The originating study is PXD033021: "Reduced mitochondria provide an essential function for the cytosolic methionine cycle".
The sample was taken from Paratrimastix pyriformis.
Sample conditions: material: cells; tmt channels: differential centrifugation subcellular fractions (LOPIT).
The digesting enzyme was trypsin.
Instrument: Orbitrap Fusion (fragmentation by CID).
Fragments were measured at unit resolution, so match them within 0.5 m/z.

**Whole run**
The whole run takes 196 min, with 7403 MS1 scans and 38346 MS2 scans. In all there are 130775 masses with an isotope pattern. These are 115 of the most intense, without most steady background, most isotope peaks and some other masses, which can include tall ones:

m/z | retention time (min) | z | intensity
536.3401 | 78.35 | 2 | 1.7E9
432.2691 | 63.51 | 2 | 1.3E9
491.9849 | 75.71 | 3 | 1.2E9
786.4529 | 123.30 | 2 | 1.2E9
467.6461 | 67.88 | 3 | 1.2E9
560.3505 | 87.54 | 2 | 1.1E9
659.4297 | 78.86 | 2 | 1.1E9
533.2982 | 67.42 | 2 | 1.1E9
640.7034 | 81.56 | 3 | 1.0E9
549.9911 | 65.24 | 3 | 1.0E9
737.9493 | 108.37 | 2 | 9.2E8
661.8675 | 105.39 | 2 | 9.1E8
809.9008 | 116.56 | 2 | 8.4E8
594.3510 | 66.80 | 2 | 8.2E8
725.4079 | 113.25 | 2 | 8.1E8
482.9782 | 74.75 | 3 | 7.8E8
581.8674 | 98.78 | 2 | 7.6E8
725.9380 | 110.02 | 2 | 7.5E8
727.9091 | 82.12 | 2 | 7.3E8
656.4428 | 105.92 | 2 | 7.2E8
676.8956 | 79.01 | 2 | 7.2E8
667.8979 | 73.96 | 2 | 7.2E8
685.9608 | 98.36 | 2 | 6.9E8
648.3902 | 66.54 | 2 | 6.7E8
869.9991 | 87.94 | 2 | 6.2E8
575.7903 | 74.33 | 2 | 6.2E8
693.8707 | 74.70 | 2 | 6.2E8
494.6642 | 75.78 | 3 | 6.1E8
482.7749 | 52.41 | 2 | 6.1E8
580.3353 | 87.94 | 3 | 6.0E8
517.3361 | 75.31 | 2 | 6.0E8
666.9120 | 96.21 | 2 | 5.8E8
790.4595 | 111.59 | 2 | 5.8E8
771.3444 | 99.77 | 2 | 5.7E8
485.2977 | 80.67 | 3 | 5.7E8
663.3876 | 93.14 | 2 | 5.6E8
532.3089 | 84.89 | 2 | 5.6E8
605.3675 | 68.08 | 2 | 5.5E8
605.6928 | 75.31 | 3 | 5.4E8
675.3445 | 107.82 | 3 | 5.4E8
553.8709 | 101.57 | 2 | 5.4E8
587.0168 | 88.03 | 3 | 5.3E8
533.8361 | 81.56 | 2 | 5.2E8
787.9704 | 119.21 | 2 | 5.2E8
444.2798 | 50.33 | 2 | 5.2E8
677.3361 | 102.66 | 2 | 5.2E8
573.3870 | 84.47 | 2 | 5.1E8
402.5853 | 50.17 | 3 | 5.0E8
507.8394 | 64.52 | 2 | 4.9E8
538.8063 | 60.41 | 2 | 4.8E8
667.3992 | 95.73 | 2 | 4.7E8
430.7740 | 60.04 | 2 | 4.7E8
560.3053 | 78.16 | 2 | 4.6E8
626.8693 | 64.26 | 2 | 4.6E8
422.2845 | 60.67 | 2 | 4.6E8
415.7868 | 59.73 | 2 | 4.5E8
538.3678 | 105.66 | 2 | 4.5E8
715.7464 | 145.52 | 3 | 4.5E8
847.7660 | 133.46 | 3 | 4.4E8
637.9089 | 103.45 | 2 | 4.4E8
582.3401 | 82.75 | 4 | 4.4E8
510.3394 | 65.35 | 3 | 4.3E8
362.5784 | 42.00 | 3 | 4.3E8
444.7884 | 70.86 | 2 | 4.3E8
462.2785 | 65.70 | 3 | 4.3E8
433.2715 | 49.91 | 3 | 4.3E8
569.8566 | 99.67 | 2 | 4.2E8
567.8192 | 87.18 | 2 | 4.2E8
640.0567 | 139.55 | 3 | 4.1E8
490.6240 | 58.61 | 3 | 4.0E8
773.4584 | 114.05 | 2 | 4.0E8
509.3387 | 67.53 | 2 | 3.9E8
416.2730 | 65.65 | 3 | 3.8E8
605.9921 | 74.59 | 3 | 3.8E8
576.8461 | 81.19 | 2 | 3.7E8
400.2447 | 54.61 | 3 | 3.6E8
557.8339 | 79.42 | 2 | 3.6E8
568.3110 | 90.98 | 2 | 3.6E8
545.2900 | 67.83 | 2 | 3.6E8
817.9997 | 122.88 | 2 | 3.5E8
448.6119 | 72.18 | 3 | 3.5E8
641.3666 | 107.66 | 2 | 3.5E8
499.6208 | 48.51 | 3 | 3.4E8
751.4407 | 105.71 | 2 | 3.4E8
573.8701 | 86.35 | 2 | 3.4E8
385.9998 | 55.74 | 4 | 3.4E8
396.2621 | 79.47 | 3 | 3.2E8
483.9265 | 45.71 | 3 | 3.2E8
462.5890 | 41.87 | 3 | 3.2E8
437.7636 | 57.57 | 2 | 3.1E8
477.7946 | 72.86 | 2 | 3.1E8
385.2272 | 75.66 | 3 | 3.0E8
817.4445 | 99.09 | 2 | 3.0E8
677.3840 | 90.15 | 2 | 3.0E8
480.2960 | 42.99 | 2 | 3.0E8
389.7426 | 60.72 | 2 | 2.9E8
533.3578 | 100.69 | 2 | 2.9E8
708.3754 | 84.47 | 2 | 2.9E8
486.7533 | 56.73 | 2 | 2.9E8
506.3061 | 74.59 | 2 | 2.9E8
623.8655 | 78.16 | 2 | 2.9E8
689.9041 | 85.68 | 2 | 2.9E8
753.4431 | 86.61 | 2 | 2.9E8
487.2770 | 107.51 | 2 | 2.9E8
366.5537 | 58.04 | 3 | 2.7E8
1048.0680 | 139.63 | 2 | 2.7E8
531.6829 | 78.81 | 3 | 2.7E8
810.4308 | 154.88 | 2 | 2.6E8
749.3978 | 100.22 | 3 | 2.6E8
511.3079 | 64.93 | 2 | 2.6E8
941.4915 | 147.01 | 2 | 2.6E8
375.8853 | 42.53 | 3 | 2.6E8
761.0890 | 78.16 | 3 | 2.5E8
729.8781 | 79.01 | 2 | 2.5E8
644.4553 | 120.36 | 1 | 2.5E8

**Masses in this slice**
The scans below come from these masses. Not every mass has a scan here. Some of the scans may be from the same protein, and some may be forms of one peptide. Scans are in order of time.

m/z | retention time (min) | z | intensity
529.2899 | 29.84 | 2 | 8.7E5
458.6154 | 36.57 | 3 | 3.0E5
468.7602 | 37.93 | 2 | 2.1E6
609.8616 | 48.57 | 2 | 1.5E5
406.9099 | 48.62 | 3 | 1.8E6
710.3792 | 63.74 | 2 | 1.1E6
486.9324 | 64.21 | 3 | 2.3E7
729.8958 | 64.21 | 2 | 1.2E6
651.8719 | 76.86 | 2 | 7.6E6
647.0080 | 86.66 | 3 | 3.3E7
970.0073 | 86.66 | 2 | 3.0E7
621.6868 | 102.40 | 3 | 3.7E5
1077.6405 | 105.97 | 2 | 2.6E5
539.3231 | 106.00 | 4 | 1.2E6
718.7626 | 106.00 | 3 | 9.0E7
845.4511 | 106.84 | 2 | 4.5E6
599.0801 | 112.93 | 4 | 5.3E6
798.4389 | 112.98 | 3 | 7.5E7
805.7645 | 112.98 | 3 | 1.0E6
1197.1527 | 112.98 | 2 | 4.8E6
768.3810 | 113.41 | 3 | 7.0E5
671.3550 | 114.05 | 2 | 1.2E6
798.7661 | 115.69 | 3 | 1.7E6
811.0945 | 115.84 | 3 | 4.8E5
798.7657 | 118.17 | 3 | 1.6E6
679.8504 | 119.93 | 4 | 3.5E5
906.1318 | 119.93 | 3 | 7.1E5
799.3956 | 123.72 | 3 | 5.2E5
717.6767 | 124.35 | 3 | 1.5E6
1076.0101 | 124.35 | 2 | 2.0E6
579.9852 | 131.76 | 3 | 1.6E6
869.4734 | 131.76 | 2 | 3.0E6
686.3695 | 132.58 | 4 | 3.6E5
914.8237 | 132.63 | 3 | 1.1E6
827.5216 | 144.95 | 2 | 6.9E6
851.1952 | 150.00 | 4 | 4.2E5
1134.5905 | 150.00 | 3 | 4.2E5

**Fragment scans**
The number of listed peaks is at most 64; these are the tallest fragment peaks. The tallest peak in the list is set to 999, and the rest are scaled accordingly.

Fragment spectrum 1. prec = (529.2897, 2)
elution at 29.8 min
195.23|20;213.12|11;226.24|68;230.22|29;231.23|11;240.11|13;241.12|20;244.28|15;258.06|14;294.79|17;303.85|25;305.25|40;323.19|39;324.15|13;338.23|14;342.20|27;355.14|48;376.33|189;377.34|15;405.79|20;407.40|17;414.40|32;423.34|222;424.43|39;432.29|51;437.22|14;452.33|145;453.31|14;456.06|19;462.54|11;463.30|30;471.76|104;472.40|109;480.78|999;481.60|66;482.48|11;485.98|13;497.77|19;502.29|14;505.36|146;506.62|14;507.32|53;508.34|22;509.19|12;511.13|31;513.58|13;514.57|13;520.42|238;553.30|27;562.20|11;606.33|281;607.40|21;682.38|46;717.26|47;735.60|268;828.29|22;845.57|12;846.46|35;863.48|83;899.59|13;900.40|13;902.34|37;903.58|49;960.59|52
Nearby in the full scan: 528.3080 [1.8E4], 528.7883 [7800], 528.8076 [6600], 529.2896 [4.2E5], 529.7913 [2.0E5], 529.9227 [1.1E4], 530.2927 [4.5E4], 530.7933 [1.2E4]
Suggested sequence: unidentified

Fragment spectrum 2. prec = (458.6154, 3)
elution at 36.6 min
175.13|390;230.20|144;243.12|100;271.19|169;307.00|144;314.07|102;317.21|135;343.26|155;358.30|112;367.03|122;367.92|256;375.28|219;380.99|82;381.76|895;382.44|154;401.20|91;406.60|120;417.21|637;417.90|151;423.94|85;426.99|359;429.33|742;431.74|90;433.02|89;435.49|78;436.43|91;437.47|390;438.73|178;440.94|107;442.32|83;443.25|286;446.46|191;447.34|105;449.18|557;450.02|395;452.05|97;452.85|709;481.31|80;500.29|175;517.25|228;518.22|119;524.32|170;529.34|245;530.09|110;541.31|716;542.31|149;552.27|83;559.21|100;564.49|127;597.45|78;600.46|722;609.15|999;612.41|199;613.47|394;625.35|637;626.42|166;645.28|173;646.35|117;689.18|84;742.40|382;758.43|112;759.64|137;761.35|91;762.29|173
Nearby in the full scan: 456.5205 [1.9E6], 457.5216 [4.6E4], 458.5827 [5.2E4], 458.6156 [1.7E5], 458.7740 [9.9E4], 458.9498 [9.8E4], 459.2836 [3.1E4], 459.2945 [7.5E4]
Suggested sequence: (tmt)-QAPVHAPIRR - 98%
Protein: glycine dehydrogenase (aminomethyl-transferring) (B0F466)
Explained peaks: 175.13 = y1, 358.30 = b1, 375.28 = y6^2+, 381.76 = b5^2+, 417.21 = b6^2+, 429.33 = b2, 452.85 = prec-H2O^3+, 524.32 = y4-NH3, 541.31 = y4, 542.31 = y4 isotope, 597.45 = a4, 600.46 = b9^2+, 612.41 = y5, 625.35 = b4, 626.42 = b4 isotope

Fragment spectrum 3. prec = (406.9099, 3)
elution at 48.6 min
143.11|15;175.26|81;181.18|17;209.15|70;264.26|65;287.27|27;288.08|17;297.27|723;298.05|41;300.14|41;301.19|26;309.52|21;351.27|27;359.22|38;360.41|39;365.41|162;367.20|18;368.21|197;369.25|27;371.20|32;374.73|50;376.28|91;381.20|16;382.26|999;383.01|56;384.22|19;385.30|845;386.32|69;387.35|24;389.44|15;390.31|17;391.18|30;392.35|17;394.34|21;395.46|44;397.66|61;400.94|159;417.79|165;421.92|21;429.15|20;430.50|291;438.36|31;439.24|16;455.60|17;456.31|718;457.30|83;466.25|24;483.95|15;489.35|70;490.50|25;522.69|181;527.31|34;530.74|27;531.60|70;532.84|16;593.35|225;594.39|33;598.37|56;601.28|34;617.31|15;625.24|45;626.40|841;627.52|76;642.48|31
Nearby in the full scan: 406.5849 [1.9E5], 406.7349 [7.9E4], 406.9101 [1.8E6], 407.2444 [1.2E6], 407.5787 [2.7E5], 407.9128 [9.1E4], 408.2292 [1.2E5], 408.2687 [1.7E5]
Relative to scan 2, the neutral mass is about 155.12 Da lighter. Shared peaks include scan 2's b5^2+ and y1. Shifted by that mass, divided by the ion's charge: scan 2's b9^2+ to 522.69 (b8^2+ here), y6^2+ to 297.27 (y5^2+ here).
Suggested sequence: (tmt)-Q(deam)APVHAPIR - 99%
Protein: glycine dehydrogenase (aminomethyl-transferring) (B0F466)
Explained peaks: 175.26 = y1, 297.27 = y5^2+, 359.22 = b1, 368.21 = y3-NH3, 369.25 = y3-NH3 isotope, 382.26 = b5^2+, 385.30 = y3, 386.32 = y3 isotope, 400.94 = prec-H2O^3+, 417.79 = b6^2+, 456.31 = y4, 457.30 = y4 isotope, 466.25 = b7^2+, 522.69 = b8^2+, 527.31 = b3, 593.35 = y5, 594.39 = y5 isotope, 626.40 = b4, 627.52 = b4 isotope

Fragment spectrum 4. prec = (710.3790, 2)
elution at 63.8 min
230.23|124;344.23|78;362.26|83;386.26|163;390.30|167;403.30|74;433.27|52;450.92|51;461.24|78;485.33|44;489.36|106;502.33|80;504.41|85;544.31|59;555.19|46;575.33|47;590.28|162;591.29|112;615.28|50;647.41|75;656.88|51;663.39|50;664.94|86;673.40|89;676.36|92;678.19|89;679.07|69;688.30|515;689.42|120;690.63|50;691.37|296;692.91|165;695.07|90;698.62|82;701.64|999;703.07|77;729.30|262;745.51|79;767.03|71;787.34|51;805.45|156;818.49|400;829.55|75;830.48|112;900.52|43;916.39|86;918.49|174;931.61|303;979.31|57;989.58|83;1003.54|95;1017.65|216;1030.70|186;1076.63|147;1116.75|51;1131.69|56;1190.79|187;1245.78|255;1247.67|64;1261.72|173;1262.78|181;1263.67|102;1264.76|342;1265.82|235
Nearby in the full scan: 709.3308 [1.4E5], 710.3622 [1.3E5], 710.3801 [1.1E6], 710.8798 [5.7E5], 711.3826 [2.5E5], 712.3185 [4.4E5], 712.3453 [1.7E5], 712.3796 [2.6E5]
Suggested sequence: (tmt)-NSC(cam)ITIVNNR - 90%
Protein: RluA family pseudouridine synthase (PAPYR_5089, A0ABQ8UJQ1)
Explained peaks: 344.23 = b1, 386.26 = y3-NH3, 485.33 = y4-NH3, 502.33 = y4, 591.29 = b3, 615.28 = y5, 676.36 = a4, 701.64 = prec-H2O^2+, 787.34 = b5-H2O, 805.45 = b5, 829.55 = y7, 900.52 = b6-H2O, 918.49 = b6, 989.58 = y8, 1017.65 = b7, 1076.63 = y9, 1131.69 = b8, 1245.78 = b9

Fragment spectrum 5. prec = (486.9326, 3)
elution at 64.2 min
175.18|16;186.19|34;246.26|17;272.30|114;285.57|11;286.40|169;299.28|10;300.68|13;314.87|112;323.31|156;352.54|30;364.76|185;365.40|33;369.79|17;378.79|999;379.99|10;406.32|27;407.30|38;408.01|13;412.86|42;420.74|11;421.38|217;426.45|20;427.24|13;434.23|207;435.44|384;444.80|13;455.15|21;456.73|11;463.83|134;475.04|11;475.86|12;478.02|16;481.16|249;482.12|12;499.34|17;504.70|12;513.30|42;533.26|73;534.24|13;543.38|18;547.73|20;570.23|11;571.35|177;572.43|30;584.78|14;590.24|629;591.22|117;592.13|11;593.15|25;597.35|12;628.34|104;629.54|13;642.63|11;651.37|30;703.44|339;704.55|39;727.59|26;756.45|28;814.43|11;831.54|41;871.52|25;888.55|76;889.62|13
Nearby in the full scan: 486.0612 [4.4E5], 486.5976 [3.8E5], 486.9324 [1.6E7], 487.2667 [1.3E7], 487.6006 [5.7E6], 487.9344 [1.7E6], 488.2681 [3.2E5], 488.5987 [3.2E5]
Suggested sequence: (tmt)-GFHGQIGVC(cam)VR - 99%
Protein: glycine dehydrogenase (aminomethyl-transferring) (B0F466)
Explained peaks: 286.40 = b3^2+, 314.87 = b4^2+, 378.79 = b5^2+, 406.32 = a2, 434.23 = y3 or b2, 435.44 = b6^2+, 463.83 = b7^2+, 481.16 = prec-H2O^3+, 533.26 = y4, 534.24 = y4 isotope, 571.35 = b3, 572.43 = b3 isotope, 590.24 = y5, 591.22 = y5 isotope, 628.34 = b4, 703.44 = y6, 704.55 = y6 isotope, 756.45 = b5, 831.54 = y7, 871.52 = y8-NH3, 888.55 = y8, 889.62 = y8 isotope

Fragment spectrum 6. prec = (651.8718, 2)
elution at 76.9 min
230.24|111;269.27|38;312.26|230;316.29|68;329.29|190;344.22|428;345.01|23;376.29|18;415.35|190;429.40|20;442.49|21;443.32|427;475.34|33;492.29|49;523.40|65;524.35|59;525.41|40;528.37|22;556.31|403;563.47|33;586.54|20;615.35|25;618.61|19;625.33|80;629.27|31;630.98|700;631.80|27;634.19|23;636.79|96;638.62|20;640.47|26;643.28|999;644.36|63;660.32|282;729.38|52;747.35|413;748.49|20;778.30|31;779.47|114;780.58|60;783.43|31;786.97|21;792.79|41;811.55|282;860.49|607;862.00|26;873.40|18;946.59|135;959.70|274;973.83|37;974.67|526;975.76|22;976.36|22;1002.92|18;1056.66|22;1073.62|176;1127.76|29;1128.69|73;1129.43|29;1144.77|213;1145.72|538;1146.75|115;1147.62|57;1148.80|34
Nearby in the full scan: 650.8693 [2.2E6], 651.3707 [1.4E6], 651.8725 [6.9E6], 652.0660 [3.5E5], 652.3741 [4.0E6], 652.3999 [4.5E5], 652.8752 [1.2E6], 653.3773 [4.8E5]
Suggested sequence: (tmt)-NVLSPAYPGR - 99%
Protein: glycine dehydrogenase (aminomethyl-transferring) (B0F466)
Explained peaks: 312.26 = y3-NH3, 316.29 = a1, 329.29 = y3, 344.22 = b1, 415.35 = a2, 443.32 = b2, 475.34 = y4-NH3, 492.29 = y4, 528.37 = a3, 556.31 = b3, 563.47 = y5, 615.35 = a4, 625.33 = b4-H2O, 660.32 = y6, 729.38 = y7-H2O, 747.35 = y7, 748.49 = y7 isotope, 811.55 = b6, 860.49 = y8, 946.59 = a7, 959.70 = y9, 974.67 = b7, 975.76 = b7 isotope, 1128.69 = b9

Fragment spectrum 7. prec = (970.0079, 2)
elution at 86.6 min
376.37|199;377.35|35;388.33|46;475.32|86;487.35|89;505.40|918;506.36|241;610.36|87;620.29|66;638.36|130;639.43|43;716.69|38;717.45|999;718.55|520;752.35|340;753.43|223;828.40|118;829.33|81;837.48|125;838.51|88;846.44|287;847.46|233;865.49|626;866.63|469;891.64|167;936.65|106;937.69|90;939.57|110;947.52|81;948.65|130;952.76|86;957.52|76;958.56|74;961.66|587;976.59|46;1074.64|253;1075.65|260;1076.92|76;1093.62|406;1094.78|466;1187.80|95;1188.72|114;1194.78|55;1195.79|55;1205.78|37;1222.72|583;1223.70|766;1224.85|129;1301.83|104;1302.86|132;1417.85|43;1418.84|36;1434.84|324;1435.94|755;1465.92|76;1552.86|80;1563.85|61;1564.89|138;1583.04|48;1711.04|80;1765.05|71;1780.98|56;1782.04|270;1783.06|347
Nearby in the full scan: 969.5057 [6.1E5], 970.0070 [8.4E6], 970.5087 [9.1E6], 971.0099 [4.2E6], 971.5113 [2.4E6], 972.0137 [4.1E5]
Suggested sequence: (tmt)-GTSYNLVEEPDEK(tmt) - 99%
Protein: glycine dehydrogenase (aminomethyl-transferring) (B0F466)
Explained peaks: 376.37 = y1, 377.35 = y1 isotope, 388.33 = b2, 475.32 = b3, 487.35 = y2-H2O, 505.40 = y2, 506.36 = y2 isotope, 610.36 = a4, 638.36 = b4, 639.43 = b4 isotope, 717.45 = y4, 718.55 = y4 isotope, 752.35 = b5, 828.40 = y5-H2O, 829.33 = y5-H2O isotope, 837.48 = a6, 846.44 = y5, 865.49 = b6, 947.52 = b7-NH3, 957.52 = y6-H2O, 1074.64 = y7, 1075.65 = b8-H2O, 1093.62 = b8, 1187.80 = y8, 1194.78 = a9, 1205.78 = b9-NH3, 1222.72 = b9, 1301.83 = y9, 1417.85 = b11-NH3, 1418.84 = b11-NH3 isotope, 1434.84 = b11, 1563.85 = b12

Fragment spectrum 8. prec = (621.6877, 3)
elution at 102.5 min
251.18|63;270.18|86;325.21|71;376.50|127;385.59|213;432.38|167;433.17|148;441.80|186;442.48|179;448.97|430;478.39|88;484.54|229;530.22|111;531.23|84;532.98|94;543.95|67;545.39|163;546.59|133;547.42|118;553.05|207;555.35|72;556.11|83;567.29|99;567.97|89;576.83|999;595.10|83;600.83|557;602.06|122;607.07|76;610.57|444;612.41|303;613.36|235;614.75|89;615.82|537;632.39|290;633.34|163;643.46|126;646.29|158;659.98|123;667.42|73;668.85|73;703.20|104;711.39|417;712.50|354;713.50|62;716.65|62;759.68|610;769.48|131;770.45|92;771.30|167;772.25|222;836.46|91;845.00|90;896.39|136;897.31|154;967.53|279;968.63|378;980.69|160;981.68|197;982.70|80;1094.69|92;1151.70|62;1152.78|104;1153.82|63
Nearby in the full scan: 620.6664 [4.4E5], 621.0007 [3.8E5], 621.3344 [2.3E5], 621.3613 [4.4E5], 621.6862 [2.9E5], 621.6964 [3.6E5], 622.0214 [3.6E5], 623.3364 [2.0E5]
Suggested sequence: (tmt)-SVPTPPC(cam)PSLRLPGR - 30%; anything else - 70%
Protein: Tubulin--tyrosine ligase-like protein 5 (PAPYR_2382, A0ABQ8USA3), if the peptide is right
Explained peaks: 442.48 = y4, 567.97 = b9-H2O^2+ or y10-H2O^2+, 576.83 = y10^2+ or b9^2+, 615.82 = prec-H2O^3+, 711.39 = y6 or b5, 845.00 = b14^2+, 968.63 = b7, 1152.78 = y10 or b9

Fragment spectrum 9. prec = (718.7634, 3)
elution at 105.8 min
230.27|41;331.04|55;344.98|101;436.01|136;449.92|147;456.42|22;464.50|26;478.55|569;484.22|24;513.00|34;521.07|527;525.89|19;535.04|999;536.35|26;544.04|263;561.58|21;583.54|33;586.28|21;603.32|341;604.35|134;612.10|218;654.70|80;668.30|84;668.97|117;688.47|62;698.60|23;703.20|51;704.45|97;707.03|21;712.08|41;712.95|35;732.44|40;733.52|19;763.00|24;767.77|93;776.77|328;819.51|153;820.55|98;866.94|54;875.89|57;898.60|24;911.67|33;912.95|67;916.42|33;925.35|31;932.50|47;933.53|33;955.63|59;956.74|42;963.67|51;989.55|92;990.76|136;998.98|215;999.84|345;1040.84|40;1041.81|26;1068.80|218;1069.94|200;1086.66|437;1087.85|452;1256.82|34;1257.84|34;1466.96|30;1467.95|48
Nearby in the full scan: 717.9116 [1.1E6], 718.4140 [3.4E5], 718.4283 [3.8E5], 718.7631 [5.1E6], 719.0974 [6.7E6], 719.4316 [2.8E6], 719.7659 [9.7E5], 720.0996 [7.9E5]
Suggested sequence: (tmt)-TK(tmt)PIGLPGLSEPTVMR - 99%
Protein: glycine dehydrogenase (aminomethyl-transferring) (B0F466)
Explained peaks: 344.98 = b2^2+, 449.92 = b4^2+, 478.55 = b5^2+, 535.04 = b6^2+, 544.04 = y10^2+, 583.54 = b7^2+, 586.28 = y5-NH3, 603.32 = y5, 604.35 = y5 isotope, 612.10 = b8^2+, 668.30 = b9^2+, 688.47 = b2, 703.20 = b10-H2O^2+, 712.08 = b10^2+, 732.44 = y6, 733.52 = y6 isotope, 767.77 = b11-H2O^2+, 776.77 = b11^2+, 819.51 = y7, 820.55 = y7 isotope, 875.89 = b13^2+, 898.60 = b4, 925.35 = b14^2+, 932.50 = y8, 933.53 = y8 isotope, 955.63 = b5, 956.74 = b5 isotope, 989.55 = y9, 990.76 = b15^2+, 1068.80 = b6, 1086.66 = y10, 1256.82 = y12, 1257.84 = y12 isotope, 1466.96 = y14

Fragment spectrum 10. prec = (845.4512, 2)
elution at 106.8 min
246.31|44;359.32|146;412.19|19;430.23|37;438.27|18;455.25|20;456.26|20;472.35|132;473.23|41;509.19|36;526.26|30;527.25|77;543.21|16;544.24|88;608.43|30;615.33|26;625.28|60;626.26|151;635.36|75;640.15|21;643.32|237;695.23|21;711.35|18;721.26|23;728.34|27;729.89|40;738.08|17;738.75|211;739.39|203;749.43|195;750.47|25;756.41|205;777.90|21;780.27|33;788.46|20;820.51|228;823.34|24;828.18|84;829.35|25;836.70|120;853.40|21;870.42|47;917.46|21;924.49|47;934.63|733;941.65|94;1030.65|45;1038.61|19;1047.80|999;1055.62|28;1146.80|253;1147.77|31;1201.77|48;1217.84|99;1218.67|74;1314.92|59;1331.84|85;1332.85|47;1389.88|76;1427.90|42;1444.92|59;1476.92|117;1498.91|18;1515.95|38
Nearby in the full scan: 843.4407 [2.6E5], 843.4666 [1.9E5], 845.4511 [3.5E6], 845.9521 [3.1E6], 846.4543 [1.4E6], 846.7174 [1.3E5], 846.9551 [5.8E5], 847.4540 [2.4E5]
Suggested sequence: NVSGDAVLNANYILAR - 99%
Protein: glycine dehydrogenase (aminomethyl-transferring) (B0F466)
Explained peaks: 246.31 = y2, 359.32 = y3, 455.25 = b5-H2O, 472.35 = y4, 526.26 = b6-H2O, 527.25 = b6-NH3, 544.24 = b6, 615.33 = a7, 625.28 = b7-H2O, 626.26 = b7-NH3, 635.36 = y5, 643.32 = b7, 749.43 = y6, 750.47 = y6 isotope, 756.41 = b8, 820.51 = y7, 836.70 = prec-H2O^2+, 853.40 = b9-NH3, 870.42 = b9, 917.46 = y8-NH3, 924.49 = b10-NH3, 934.63 = y8, 941.65 = b10, 1030.65 = y9-NH3, 1038.61 = b11-NH3, 1047.80 = y9, 1055.62 = b11, 1146.80 = y10, 1147.77 = y10 isotope, 1201.77 = b12-NH3, 1217.84 = y11, 1331.84 = b13, 1389.88 = y13, 1427.90 = b14-NH3, 1444.92 = b14, 1476.92 = y14, 1498.91 = b15-NH3, 1515.95 = b15

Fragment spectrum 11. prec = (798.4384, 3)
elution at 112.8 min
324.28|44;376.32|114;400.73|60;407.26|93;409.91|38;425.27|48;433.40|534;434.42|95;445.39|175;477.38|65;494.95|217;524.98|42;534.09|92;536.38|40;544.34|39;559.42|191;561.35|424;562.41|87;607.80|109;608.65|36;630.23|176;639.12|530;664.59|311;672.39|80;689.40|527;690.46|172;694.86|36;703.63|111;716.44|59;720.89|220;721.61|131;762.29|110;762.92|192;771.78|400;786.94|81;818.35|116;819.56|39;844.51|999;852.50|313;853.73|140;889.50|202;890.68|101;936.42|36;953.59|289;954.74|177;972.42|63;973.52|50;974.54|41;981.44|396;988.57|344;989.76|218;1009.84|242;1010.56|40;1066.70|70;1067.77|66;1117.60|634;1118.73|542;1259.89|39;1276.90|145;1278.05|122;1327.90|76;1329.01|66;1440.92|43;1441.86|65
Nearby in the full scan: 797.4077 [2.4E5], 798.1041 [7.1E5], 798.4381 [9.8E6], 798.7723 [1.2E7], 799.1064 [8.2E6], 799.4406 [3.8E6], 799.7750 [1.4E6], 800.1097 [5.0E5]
Suggested sequence: (tmt)-ADETTAAVEPILTYQQGK(tmt) - 99%
Protein: glycine dehydrogenase (aminomethyl-transferring) (B0F466)
Explained peaks: 376.32 = y1, 433.40 = y2, 434.42 = y2 isotope, 445.39 = b7^2+, 477.38 = y6^2+, 494.95 = b8^2+, 534.09 = y7^2+, 544.34 = y3-NH3, 559.42 = b9^2+, 561.35 = y3, 562.41 = y3 isotope, 607.80 = b10^2+, 639.12 = y9^2+, 664.59 = b11^2+, 672.39 = y4-NH3, 689.40 = y4, 690.46 = y4 isotope, 703.63 = y10^2+, 720.89 = b12^2+, 771.78 = b13^2+, 818.35 = b6, 852.50 = y5, 889.50 = b7, 890.68 = b7 isotope, 953.59 = y6, 954.74 = y6 isotope, 981.44 = b16^2+, 988.57 = b8, 1009.84 = b17^2+, 1066.70 = y7, 1117.60 = b9, 1118.73 = b9 isotope, 1276.90 = y9, 1278.05 = y9 isotope, 1327.90 = b11, 1329.01 = b11 isotope, 1440.92 = b12

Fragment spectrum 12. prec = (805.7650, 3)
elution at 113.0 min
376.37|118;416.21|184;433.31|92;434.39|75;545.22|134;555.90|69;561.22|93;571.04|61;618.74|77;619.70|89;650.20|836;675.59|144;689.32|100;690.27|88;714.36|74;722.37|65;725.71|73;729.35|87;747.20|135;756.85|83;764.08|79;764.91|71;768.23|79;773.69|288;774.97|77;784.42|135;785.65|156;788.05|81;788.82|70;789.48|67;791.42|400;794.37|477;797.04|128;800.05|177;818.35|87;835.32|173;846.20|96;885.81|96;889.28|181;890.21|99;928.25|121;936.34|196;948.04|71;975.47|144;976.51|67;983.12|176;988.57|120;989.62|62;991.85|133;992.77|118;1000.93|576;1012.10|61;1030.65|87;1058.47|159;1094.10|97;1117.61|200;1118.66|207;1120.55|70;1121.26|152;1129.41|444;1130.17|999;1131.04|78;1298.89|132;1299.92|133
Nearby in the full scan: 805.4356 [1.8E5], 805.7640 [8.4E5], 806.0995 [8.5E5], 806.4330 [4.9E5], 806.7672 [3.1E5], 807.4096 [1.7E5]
Suggested sequence: unassigned

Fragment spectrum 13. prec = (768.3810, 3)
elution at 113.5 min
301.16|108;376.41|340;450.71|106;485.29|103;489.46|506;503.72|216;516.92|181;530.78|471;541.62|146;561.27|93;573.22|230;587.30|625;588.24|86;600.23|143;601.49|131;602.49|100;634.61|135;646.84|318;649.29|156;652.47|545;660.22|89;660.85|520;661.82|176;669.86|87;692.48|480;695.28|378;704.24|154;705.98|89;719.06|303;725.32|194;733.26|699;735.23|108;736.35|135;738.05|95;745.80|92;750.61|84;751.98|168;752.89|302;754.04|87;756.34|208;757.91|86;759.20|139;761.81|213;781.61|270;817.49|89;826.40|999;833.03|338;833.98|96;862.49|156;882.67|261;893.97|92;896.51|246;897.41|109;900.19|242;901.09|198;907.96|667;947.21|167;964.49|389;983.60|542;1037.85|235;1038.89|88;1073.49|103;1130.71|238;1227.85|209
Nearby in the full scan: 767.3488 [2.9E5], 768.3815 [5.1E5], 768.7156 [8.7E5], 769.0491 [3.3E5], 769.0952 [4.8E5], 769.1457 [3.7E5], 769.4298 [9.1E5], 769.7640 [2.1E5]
Suggested sequence: (tmt)-LC(cam)MHEC(cam)LFSDEYLK(tmt) - 99%
Protein: glycine dehydrogenase (aminomethyl-transferring) (B0F466)
Explained peaks: 376.41 = y1, 450.71 = b5^2+, 489.46 = y2, 530.78 = b6^2+, 587.30 = b7^2+, 652.47 = y3, 660.85 = b8^2+, 752.89 = b10-H2O^2+, 781.61 = y4, 817.49 = b11-H2O^2+, 826.40 = b11^2+, 896.51 = y5, 897.41 = y5 isotope, 907.96 = b12^2+, 964.49 = b13^2+, 983.60 = y6, 1130.71 = y7

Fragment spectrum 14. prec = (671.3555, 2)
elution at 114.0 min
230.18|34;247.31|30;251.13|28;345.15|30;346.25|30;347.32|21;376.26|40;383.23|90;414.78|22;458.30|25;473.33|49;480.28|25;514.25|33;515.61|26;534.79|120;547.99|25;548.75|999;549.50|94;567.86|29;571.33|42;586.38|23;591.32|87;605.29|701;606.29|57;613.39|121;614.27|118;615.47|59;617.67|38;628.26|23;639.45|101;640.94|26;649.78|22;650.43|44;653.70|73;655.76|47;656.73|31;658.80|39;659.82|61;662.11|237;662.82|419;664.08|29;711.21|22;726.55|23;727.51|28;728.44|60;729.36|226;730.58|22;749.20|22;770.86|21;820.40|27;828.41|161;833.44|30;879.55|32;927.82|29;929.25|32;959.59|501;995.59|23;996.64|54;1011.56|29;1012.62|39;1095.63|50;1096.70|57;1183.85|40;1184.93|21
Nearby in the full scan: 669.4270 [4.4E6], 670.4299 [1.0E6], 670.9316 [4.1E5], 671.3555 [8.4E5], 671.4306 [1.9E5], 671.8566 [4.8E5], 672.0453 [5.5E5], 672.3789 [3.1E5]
Suggested sequence: (tmt)-DLGVDVMHLN - 99%
Protein: glycine dehydrogenase (aminomethyl-transferring) (B0F466)
Explained peaks: 345.15 = b1, 383.23 = y3, 458.30 = b2, 514.25 = y4, 548.75 = b8^2+, 586.38 = a4, 605.29 = b9^2+, 613.39 = y5, 662.82 = prec-H2O^2+, 728.44 = y6, 729.36 = b5, 828.41 = b6, 959.59 = b7, 1096.70 = b8

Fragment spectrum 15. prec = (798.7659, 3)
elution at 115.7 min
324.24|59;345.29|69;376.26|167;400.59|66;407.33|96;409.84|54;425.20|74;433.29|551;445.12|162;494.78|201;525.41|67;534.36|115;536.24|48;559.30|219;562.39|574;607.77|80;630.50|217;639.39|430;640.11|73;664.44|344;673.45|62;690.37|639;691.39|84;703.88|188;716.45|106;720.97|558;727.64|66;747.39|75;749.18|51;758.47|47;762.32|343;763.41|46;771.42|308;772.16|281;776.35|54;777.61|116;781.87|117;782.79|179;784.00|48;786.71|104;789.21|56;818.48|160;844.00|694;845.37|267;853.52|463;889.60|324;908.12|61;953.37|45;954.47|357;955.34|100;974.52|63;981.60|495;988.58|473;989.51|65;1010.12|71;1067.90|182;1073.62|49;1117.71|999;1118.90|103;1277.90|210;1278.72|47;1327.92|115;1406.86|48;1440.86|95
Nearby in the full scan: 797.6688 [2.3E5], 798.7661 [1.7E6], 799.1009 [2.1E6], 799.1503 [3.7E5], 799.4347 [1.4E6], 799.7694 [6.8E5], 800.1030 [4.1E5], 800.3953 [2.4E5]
Relative to scan 11, the neutral mass is about 0.98 Da heavier. Recurring here: scan 11's b13^2+, b16^2+, b17^2+, y1, y2, y7^2+, y9^2+ and y10^2+.
Suggested sequence: (tmt)-ADETTAAVEPILTYQQ(deam)GK(tmt) - 98%
Protein: glycine dehydrogenase (aminomethyl-transferring) (B0F466)
Explained peaks: 376.26 = y1, 433.29 = y2, 494.78 = b8^2+, 534.36 = y7^2+, 559.30 = b9^2+, 562.39 = y3, 607.77 = b10^2+, 630.50 = y9-H2O^2+, 639.39 = y9^2+, 664.44 = b11^2+, 673.45 = y4-NH3, 690.37 = y4, 691.39 = y4 isotope, 703.88 = y10^2+, 720.97 = b12^2+, 747.39 = b5, 762.32 = b13-H2O^2+, 771.42 = b13^2+, 789.21 = y12^2+, 818.48 = b6, 844.00 = b14-H2O^2+, 853.52 = y5, 889.60 = b7, 908.12 = b15-H2O^2+, 954.47 = y6, 955.34 = y6 isotope, 981.60 = b16^2+, 988.58 = b8, 989.51 = b8 isotope, 1010.12 = b17^2+, 1067.90 = y7, 1117.71 = b9, 1118.90 = b9 isotope, 1277.90 = y9, 1278.72 = y9 isotope, 1327.92 = b11, 1406.86 = y10, 1440.86 = b12

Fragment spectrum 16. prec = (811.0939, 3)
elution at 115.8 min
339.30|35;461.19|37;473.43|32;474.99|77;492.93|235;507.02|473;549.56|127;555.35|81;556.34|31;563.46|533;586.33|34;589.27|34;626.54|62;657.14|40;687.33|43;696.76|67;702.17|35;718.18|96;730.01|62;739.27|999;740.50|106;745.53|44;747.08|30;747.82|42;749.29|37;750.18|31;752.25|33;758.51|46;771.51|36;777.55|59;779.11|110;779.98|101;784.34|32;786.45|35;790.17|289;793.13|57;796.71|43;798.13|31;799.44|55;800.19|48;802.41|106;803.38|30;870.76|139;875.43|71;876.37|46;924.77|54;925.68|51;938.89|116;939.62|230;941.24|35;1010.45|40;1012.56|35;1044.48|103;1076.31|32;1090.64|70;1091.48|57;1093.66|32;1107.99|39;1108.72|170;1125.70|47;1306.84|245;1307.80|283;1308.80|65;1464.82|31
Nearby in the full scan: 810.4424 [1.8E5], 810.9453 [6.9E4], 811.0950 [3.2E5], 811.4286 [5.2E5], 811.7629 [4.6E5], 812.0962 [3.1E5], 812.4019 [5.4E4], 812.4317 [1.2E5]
Suggested sequence: (tmt)-INEAM(ox)AHLPGFAEIHPLQPT - 99%
Protein: glycine dehydrogenase (aminomethyl-transferring) (B0F466)
Explained peaks: 507.02 = b7^2+, 555.35 = y5, 556.34 = y5 isotope, 563.46 = b8^2+, 586.33 = b3, 739.27 = b18^3+, 779.11 = y14^2+, 786.45 = b5-H2O, 870.76 = b14^2+, 875.43 = b6, 876.37 = b6 isotope, 938.89 = b15^2+, 1012.56 = b7, 1044.48 = b17^2+, 1125.70 = b8, 1306.84 = y12

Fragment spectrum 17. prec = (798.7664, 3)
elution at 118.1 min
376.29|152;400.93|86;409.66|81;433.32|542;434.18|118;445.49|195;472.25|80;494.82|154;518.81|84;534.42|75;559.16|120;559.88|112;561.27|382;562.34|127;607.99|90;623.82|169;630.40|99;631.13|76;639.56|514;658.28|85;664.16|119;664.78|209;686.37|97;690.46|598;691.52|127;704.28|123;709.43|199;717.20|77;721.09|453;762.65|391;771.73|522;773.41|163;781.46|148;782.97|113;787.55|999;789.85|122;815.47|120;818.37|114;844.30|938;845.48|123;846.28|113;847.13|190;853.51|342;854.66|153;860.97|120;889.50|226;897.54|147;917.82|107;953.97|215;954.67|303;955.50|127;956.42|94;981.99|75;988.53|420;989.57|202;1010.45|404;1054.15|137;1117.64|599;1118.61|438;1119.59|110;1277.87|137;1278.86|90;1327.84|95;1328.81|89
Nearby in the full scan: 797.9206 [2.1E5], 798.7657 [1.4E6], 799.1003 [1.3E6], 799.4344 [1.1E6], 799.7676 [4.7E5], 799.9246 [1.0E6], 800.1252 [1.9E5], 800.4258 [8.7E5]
Same precursor as scan 15, but 2 min later. A modification may sit on another residue here, which would move the fragments between the two sites. The peaks in common include that scan's y2, y4, y5, y6, y7^2+, y9, y9^2+ and y10^2+.
Suggested sequence: (tmt)-ADETTAAVEPILTYQ(deam)QGK(tmt) - 70%; (tmt)-ADETTAAVEPILTYQQ(deam)GK(tmt) - 25%
The doubt is over which residue is modified.
Protein: glycine dehydrogenase (aminomethyl-transferring) (B0F466)
Explained peaks (top candidate): 376.29 = y1, 433.32 = y2, 434.18 = y2 isotope, 534.42 = y7^2+, 561.27 = y3, 562.34 = y3 isotope, 607.99 = b10^2+, 631.13 = y9-NH3^2+, 639.56 = y9^2+, 690.46 = y4, 691.52 = y4 isotope, 704.28 = y10^2+, 721.09 = b12^2+, 762.65 = b13-H2O^2+, 771.73 = b13^2+, 818.37 = b6, 853.51 = y5, 854.66 = y5 isotope, 889.50 = b7, 917.82 = b15^2+, 954.67 = y6, 955.50 = y6 isotope, 981.99 = b16^2+, 988.53 = b8, 989.57 = b8 isotope, 1010.45 = b17^2+, 1117.64 = b9, 1118.61 = b9 isotope, 1277.87 = y9, 1278.86 = y9 isotope, 1327.84 = b11, 1328.81 = b11 isotope

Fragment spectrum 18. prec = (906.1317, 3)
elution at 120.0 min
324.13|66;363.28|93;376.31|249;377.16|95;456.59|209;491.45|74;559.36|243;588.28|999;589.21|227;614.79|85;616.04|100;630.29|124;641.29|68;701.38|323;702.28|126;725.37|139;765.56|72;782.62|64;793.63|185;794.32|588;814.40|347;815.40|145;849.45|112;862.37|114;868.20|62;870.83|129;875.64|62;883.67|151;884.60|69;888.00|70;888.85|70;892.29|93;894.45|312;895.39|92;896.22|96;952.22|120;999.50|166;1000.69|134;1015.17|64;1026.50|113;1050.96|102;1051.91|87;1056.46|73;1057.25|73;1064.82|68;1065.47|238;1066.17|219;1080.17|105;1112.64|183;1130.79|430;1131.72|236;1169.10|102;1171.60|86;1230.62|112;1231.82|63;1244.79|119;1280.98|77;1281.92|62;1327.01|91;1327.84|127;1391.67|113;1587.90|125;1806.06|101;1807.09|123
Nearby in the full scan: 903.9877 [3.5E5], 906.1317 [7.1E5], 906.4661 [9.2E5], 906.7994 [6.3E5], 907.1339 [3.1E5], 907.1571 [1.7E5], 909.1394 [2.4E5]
Suggested sequence: (tmt)-LTDAAISTQPVC(cam)GFDWHPDK(tmt) - 99%
Protein: WD domain (PAPYR_3702, A0ABQ8URZ0)
Explained peaks: 363.28 = y4^2+, 376.31 = y1, 559.36 = b3, 588.28 = y3, 589.21 = y3 isotope, 614.79 = b10^2+, 616.04 = y8^2+, 630.29 = b4, 701.38 = b5, 702.28 = b5 isotope, 725.37 = y4, 794.32 = y11^2+, 814.40 = b6, 815.40 = b6 isotope, 894.45 = b15-H2O^2+ or y5-NH3, 952.22 = y14^2+, 999.50 = y15-H2O^2+, 1026.50 = y6, 1065.47 = b17^2+, 1112.64 = b9-H2O, 1130.79 = b9, 1131.72 = b9 isotope, 1230.62 = y8, 1231.82 = y8 isotope, 1806.06 = b15, 1807.09 = b15 isotope

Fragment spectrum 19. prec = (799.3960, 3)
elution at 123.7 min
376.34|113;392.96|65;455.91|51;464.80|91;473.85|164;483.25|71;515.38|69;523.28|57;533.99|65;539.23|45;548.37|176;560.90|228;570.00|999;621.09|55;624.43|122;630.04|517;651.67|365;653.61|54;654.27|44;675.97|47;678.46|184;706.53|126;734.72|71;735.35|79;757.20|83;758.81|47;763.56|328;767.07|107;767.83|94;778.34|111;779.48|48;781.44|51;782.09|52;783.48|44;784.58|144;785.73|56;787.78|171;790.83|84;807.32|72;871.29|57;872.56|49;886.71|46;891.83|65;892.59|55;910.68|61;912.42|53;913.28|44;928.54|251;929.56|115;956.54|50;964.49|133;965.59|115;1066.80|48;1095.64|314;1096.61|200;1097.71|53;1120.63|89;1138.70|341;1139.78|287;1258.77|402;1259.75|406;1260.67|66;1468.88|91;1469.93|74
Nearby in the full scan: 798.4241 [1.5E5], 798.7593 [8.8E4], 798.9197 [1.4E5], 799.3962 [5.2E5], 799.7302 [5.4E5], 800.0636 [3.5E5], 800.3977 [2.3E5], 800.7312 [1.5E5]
Suggested sequence: (tmt)-NFSLDTGMYPLGSC(cam)TM(ox)K(tmt) - 99%
Protein: glycine dehydrogenase (aminomethyl-transferring) (B0F466)
Explained peaks: 376.34 = y1, 392.96 = y4^2+, 464.80 = y6^2+, 523.28 = y2, 548.37 = b8^2+, 560.90 = y8-H2O^2+, 570.00 = y8^2+, 624.43 = y3, 630.04 = b9^2+, 651.67 = y9^2+, 678.46 = b10^2+, 763.56 = b12^2+, 784.58 = y4, 785.73 = y4 isotope, 928.54 = y6, 929.56 = y6 isotope, 964.49 = b7, 1095.64 = b8, 1096.61 = b8 isotope, 1120.63 = y8-H2O, 1138.70 = y8, 1139.78 = y8 isotope, 1258.77 = b9, 1468.88 = b11, 1469.93 = b11 isotope

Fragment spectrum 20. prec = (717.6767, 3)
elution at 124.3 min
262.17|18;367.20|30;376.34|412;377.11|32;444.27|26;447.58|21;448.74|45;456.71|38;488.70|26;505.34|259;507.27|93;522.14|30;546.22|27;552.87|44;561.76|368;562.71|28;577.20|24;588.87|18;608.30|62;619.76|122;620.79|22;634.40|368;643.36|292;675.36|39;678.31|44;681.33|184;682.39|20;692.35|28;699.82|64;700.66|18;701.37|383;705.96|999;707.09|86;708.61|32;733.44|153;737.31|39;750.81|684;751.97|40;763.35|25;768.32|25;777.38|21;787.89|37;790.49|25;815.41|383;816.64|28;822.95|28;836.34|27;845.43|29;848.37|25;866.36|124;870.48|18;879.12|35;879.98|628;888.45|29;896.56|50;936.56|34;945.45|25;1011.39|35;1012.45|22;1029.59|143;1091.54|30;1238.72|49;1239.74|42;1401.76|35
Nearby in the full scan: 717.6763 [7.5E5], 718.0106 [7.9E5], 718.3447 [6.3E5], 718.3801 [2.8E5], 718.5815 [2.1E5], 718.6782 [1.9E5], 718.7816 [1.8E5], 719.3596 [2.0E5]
Suggested sequence: NFSLDTGMYPLGSC(cam)TMK(tmt) - 99%
Protein: glycine dehydrogenase (aminomethyl-transferring) (B0F466)
Explained peaks: 262.17 = b2, 376.34 = y1, 444.27 = b4-H2O, 456.71 = y6^2+, 507.27 = y2, 561.76 = y8^2+, 577.20 = b5, 608.30 = y3, 634.40 = y9-H2O^2+, 643.36 = y9^2+, 678.31 = b6, 692.35 = b13^2+, 737.31 = y11^2+, 763.35 = b14-H2O^2+, 768.32 = y4, 787.89 = y12^2+, 822.95 = b15^2+, 845.43 = y13^2+, 848.37 = b8-H2O, 866.36 = b8, 888.45 = b16^2+, 945.45 = y15^2+, 1011.39 = b9-H2O, 1029.59 = b9

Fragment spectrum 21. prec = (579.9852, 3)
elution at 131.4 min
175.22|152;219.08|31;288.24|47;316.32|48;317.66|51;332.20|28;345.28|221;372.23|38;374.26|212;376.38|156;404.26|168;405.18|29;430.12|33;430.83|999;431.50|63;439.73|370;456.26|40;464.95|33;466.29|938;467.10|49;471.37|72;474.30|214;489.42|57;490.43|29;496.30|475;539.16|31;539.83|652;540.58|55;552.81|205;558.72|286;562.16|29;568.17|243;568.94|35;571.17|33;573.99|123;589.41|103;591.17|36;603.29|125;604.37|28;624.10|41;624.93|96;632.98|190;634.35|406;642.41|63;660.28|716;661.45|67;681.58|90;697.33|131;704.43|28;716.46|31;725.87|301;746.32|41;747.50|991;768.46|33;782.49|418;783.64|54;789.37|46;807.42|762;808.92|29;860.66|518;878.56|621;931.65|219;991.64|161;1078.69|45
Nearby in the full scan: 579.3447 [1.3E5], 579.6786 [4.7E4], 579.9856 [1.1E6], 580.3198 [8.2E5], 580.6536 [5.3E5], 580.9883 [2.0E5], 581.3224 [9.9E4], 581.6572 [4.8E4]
Suggested sequence: (tmt)-GLAYILAM(ox)GEEGLR - 99%
Protein: glycine dehydrogenase (aminomethyl-transferring) (B0F466)
Explained peaks: 175.22 = y1, 288.24 = y2, 345.28 = y3, 374.26 = b5^2+, 404.26 = y7^2+, 430.83 = b6^2+ or y8-H2O^2+, 439.73 = y8^2+, 456.26 = y4-H2O, 466.29 = b7^2+, 471.37 = b3, 474.30 = y4, 496.30 = y9^2+, 539.83 = b8^2+, 552.81 = y10^2+, 568.17 = b9^2+, 573.99 = prec-H2O^3+, 603.29 = y5, 604.37 = y5 isotope, 632.98 = b10^2+, 634.35 = y11^2+ or b4, 642.41 = y6-H2O, 660.28 = y6, 661.45 = y6 isotope, 697.33 = b11^2+, 725.87 = b12^2+, 747.50 = b5, 782.49 = b13^2+, 789.37 = y7-H2O, 807.42 = y7, 860.66 = b6, 878.56 = y8, 931.65 = b7, 991.64 = y9, 1078.69 = b8

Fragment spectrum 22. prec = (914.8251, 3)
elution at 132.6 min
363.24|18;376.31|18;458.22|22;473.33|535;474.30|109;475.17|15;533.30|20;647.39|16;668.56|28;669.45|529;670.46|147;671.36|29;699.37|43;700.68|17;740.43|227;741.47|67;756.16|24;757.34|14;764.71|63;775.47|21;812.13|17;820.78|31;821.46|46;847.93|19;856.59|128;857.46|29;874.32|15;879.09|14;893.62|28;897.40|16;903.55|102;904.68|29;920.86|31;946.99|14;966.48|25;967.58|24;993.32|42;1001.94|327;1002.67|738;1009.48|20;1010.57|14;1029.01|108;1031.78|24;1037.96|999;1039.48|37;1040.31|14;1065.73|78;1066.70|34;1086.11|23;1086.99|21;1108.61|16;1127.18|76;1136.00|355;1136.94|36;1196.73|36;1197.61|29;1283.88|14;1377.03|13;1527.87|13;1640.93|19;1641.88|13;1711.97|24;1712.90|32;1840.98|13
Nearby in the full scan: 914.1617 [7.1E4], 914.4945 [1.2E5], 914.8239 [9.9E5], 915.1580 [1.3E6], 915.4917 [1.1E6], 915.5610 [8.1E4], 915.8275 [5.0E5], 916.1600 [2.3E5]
Suggested sequence: (tmt)-GGGGPGSGPIVMSDELAQYAPVPK(tmt) - 99%
Protein: glycine dehydrogenase (aminomethyl-transferring) (B0F466)
Explained peaks: 376.31 = y1, 458.22 = b4, 473.33 = y2, 474.30 = y2 isotope, 669.45 = y4, 670.46 = y4 isotope, 699.37 = b7, 740.43 = y5, 741.47 = y5 isotope, 820.78 = b16^2+, 856.59 = b17^2+, 903.55 = y6, 904.68 = y6 isotope, 966.48 = b10, 1001.94 = b19^2+, 1031.78 = y7, 1037.96 = b20^2+, 1065.73 = b11, 1066.70 = b11 isotope, 1136.00 = b22^2+, 1196.73 = b12, 1197.61 = b12 isotope, 1711.97 = b17

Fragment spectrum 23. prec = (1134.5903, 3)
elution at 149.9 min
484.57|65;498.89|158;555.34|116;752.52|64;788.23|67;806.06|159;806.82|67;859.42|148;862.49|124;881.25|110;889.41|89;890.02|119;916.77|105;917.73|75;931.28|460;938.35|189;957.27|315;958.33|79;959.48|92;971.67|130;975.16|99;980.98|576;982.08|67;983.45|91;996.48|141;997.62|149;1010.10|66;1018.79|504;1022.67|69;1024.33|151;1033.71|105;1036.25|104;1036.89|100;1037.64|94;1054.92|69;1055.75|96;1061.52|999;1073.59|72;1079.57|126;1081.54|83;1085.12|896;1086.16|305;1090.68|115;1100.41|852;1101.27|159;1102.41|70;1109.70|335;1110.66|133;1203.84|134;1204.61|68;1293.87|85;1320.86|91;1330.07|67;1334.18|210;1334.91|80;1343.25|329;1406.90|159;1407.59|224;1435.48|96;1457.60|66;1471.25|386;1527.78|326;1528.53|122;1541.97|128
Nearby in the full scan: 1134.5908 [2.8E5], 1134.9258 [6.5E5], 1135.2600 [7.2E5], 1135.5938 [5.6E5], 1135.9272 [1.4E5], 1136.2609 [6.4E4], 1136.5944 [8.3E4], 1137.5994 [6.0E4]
Suggested sequence: (tmt)-INEAMAHLPGFAEIHPLQPTSTVQGALQAM - 90%
Protein: glycine dehydrogenase (aminomethyl-transferring) (B0F466)
Explained peaks: 498.89 = b7^2+, 555.34 = b8^2+, 788.23 = b5, 806.06 = b13^2+, 859.42 = b6, 862.49 = b14^2+ or b22^3+, 931.28 = b15^2+, 938.35 = b24^3+, 957.27 = b25^3+, 980.98 = b26^3+, 996.48 = b7 or y19^2+, 1018.79 = b27^3+, 1036.25 = b17^2+, 1061.52 = b28^3+, 1081.54 = a8, 1085.12 = b29^3+, 1100.41 = b18^2+, 1109.70 = b8, 1110.66 = b8 isotope, 1203.84 = y23^2+ or y12, 1406.90 = b24^2+, 1435.48 = b25^2+, 1471.25 = b26^2+, 1527.78 = b27^2+, 1541.97 = y15

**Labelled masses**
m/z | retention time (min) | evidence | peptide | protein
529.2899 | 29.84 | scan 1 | unknown | -
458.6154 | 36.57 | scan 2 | (tmt)-QAPVHAPIRR | glycine dehydrogenase (aminomethyl-transferring) (B0F466)
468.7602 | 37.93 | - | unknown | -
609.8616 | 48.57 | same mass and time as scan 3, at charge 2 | (tmt)-Q(deam)APVHAPIR | glycine dehydrogenase (aminomethyl-transferring) (B0F466)
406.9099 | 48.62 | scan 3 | (tmt)-Q(deam)APVHAPIR | glycine dehydrogenase (aminomethyl-transferring) (B0F466)
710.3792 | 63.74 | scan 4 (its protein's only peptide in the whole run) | (tmt)-NSC(cam)ITIVNNR | RluA family pseudouridine synthase (A0ABQ8UJQ1) (rests on one peptide)
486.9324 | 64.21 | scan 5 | (tmt)-GFHGQIGVC(cam)VR | glycine dehydrogenase (aminomethyl-transferring) (B0F466)
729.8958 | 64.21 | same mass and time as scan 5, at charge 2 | (tmt)-GFHGQIGVC(cam)VR | glycine dehydrogenase (aminomethyl-transferring) (B0F466)
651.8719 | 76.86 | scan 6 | (tmt)-NVLSPAYPGR | glycine dehydrogenase (aminomethyl-transferring) (B0F466)
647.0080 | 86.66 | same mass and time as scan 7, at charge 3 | (tmt)-GTSYNLVEEPDEK(tmt) | glycine dehydrogenase (aminomethyl-transferring) (B0F466)
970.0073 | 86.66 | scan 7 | (tmt)-GTSYNLVEEPDEK(tmt) | glycine dehydrogenase (aminomethyl-transferring) (B0F466)
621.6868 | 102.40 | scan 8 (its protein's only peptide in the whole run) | (tmt)-SVPTPPC(cam)PSLRLPGR (only a guess) | Tubulin--tyrosine ligase-like protein 5 (A0ABQ8USA3), if the peptide is right (rests on one peptide)
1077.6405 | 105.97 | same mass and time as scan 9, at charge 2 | (tmt)-TK(tmt)PIGLPGLSEPTVMR | glycine dehydrogenase (aminomethyl-transferring) (B0F466)
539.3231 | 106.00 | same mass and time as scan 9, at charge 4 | (tmt)-TK(tmt)PIGLPGLSEPTVMR | glycine dehydrogenase (aminomethyl-transferring) (B0F466)
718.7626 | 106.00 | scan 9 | (tmt)-TK(tmt)PIGLPGLSEPTVMR | glycine dehydrogenase (aminomethyl-transferring) (B0F466)
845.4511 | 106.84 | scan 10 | NVSGDAVLNANYILAR | glycine dehydrogenase (aminomethyl-transferring) (B0F466)
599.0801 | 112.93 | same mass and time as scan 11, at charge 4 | (tmt)-ADETTAAVEPILTYQQGK(tmt) | glycine dehydrogenase (aminomethyl-transferring) (B0F466)
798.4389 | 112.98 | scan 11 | (tmt)-ADETTAAVEPILTYQQGK(tmt) | glycine dehydrogenase (aminomethyl-transferring) (B0F466)
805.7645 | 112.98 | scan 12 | unknown | -
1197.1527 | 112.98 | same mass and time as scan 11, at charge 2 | (tmt)-ADETTAAVEPILTYQQGK(tmt) | glycine dehydrogenase (aminomethyl-transferring) (B0F466)
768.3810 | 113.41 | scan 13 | (tmt)-LC(cam)MHEC(cam)LFSDEYLK(tmt) | glycine dehydrogenase (aminomethyl-transferring) (B0F466)
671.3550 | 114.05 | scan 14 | (tmt)-DLGVDVMHLN | glycine dehydrogenase (aminomethyl-transferring) (B0F466)
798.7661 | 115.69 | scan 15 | (tmt)-ADETTAAVEPILTYQQ(deam)GK(tmt) | glycine dehydrogenase (aminomethyl-transferring) (B0F466)
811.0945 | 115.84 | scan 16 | (tmt)-INEAM(ox)AHLPGFAEIHPLQPT | glycine dehydrogenase (aminomethyl-transferring) (B0F466)
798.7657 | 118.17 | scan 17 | (tmt)-ADETTAAVEPILTYQ(deam)QGK(tmt) (site uncertain) | glycine dehydrogenase (aminomethyl-transferring) (B0F466)
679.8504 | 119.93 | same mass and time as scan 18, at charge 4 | (tmt)-LTDAAISTQPVC(cam)GFDWHPDK(tmt) | WD domain (A0ABQ8URZ0)
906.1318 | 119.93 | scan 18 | (tmt)-LTDAAISTQPVC(cam)GFDWHPDK(tmt) | WD domain (A0ABQ8URZ0)
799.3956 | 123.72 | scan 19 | (tmt)-NFSLDTGMYPLGSC(cam)TM(ox)K(tmt) | glycine dehydrogenase (aminomethyl-transferring) (B0F466)
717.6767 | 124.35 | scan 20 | NFSLDTGMYPLGSC(cam)TMK(tmt) | glycine dehydrogenase (aminomethyl-transferring) (B0F466)
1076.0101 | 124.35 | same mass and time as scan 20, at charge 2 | NFSLDTGMYPLGSC(cam)TMK(tmt) | glycine dehydrogenase (aminomethyl-transferring) (B0F466)
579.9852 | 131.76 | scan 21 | (tmt)-GLAYILAM(ox)GEEGLR | glycine dehydrogenase (aminomethyl-transferring) (B0F466)
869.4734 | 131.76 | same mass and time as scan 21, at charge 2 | (tmt)-GLAYILAM(ox)GEEGLR | glycine dehydrogenase (aminomethyl-transferring) (B0F466)
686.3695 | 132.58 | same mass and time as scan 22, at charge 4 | (tmt)-GGGGPGSGPIVMSDELAQYAPVPK(tmt) | glycine dehydrogenase (aminomethyl-transferring) (B0F466)
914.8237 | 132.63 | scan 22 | (tmt)-GGGGPGSGPIVMSDELAQYAPVPK(tmt) | glycine dehydrogenase (aminomethyl-transferring) (B0F466)
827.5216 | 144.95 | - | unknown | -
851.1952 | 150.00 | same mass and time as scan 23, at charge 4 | (tmt)-INEAMAHLPGFAEIHPLQPTSTVQGALQAM | glycine dehydrogenase (aminomethyl-transferring) (B0F466)
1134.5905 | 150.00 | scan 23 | (tmt)-INEAMAHLPGFAEIHPLQPTSTVQGALQAM | glycine dehydrogenase (aminomethyl-transferring) (B0F466)

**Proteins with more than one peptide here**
- Scans 2, 3, 5, 6, 7, 9, 10, 11, 13, 14, 15, 16, 17, 19, 20, 21, 22 and 23: 15 peptides of glycine dehydrogenase (aminomethyl-transferring) (B0F466). These scans cover residues 58-73, 82-98, 103-132, 278-287, 297-320, 325-337, 344-384, 387-410 and 480-507 of its 507 residues.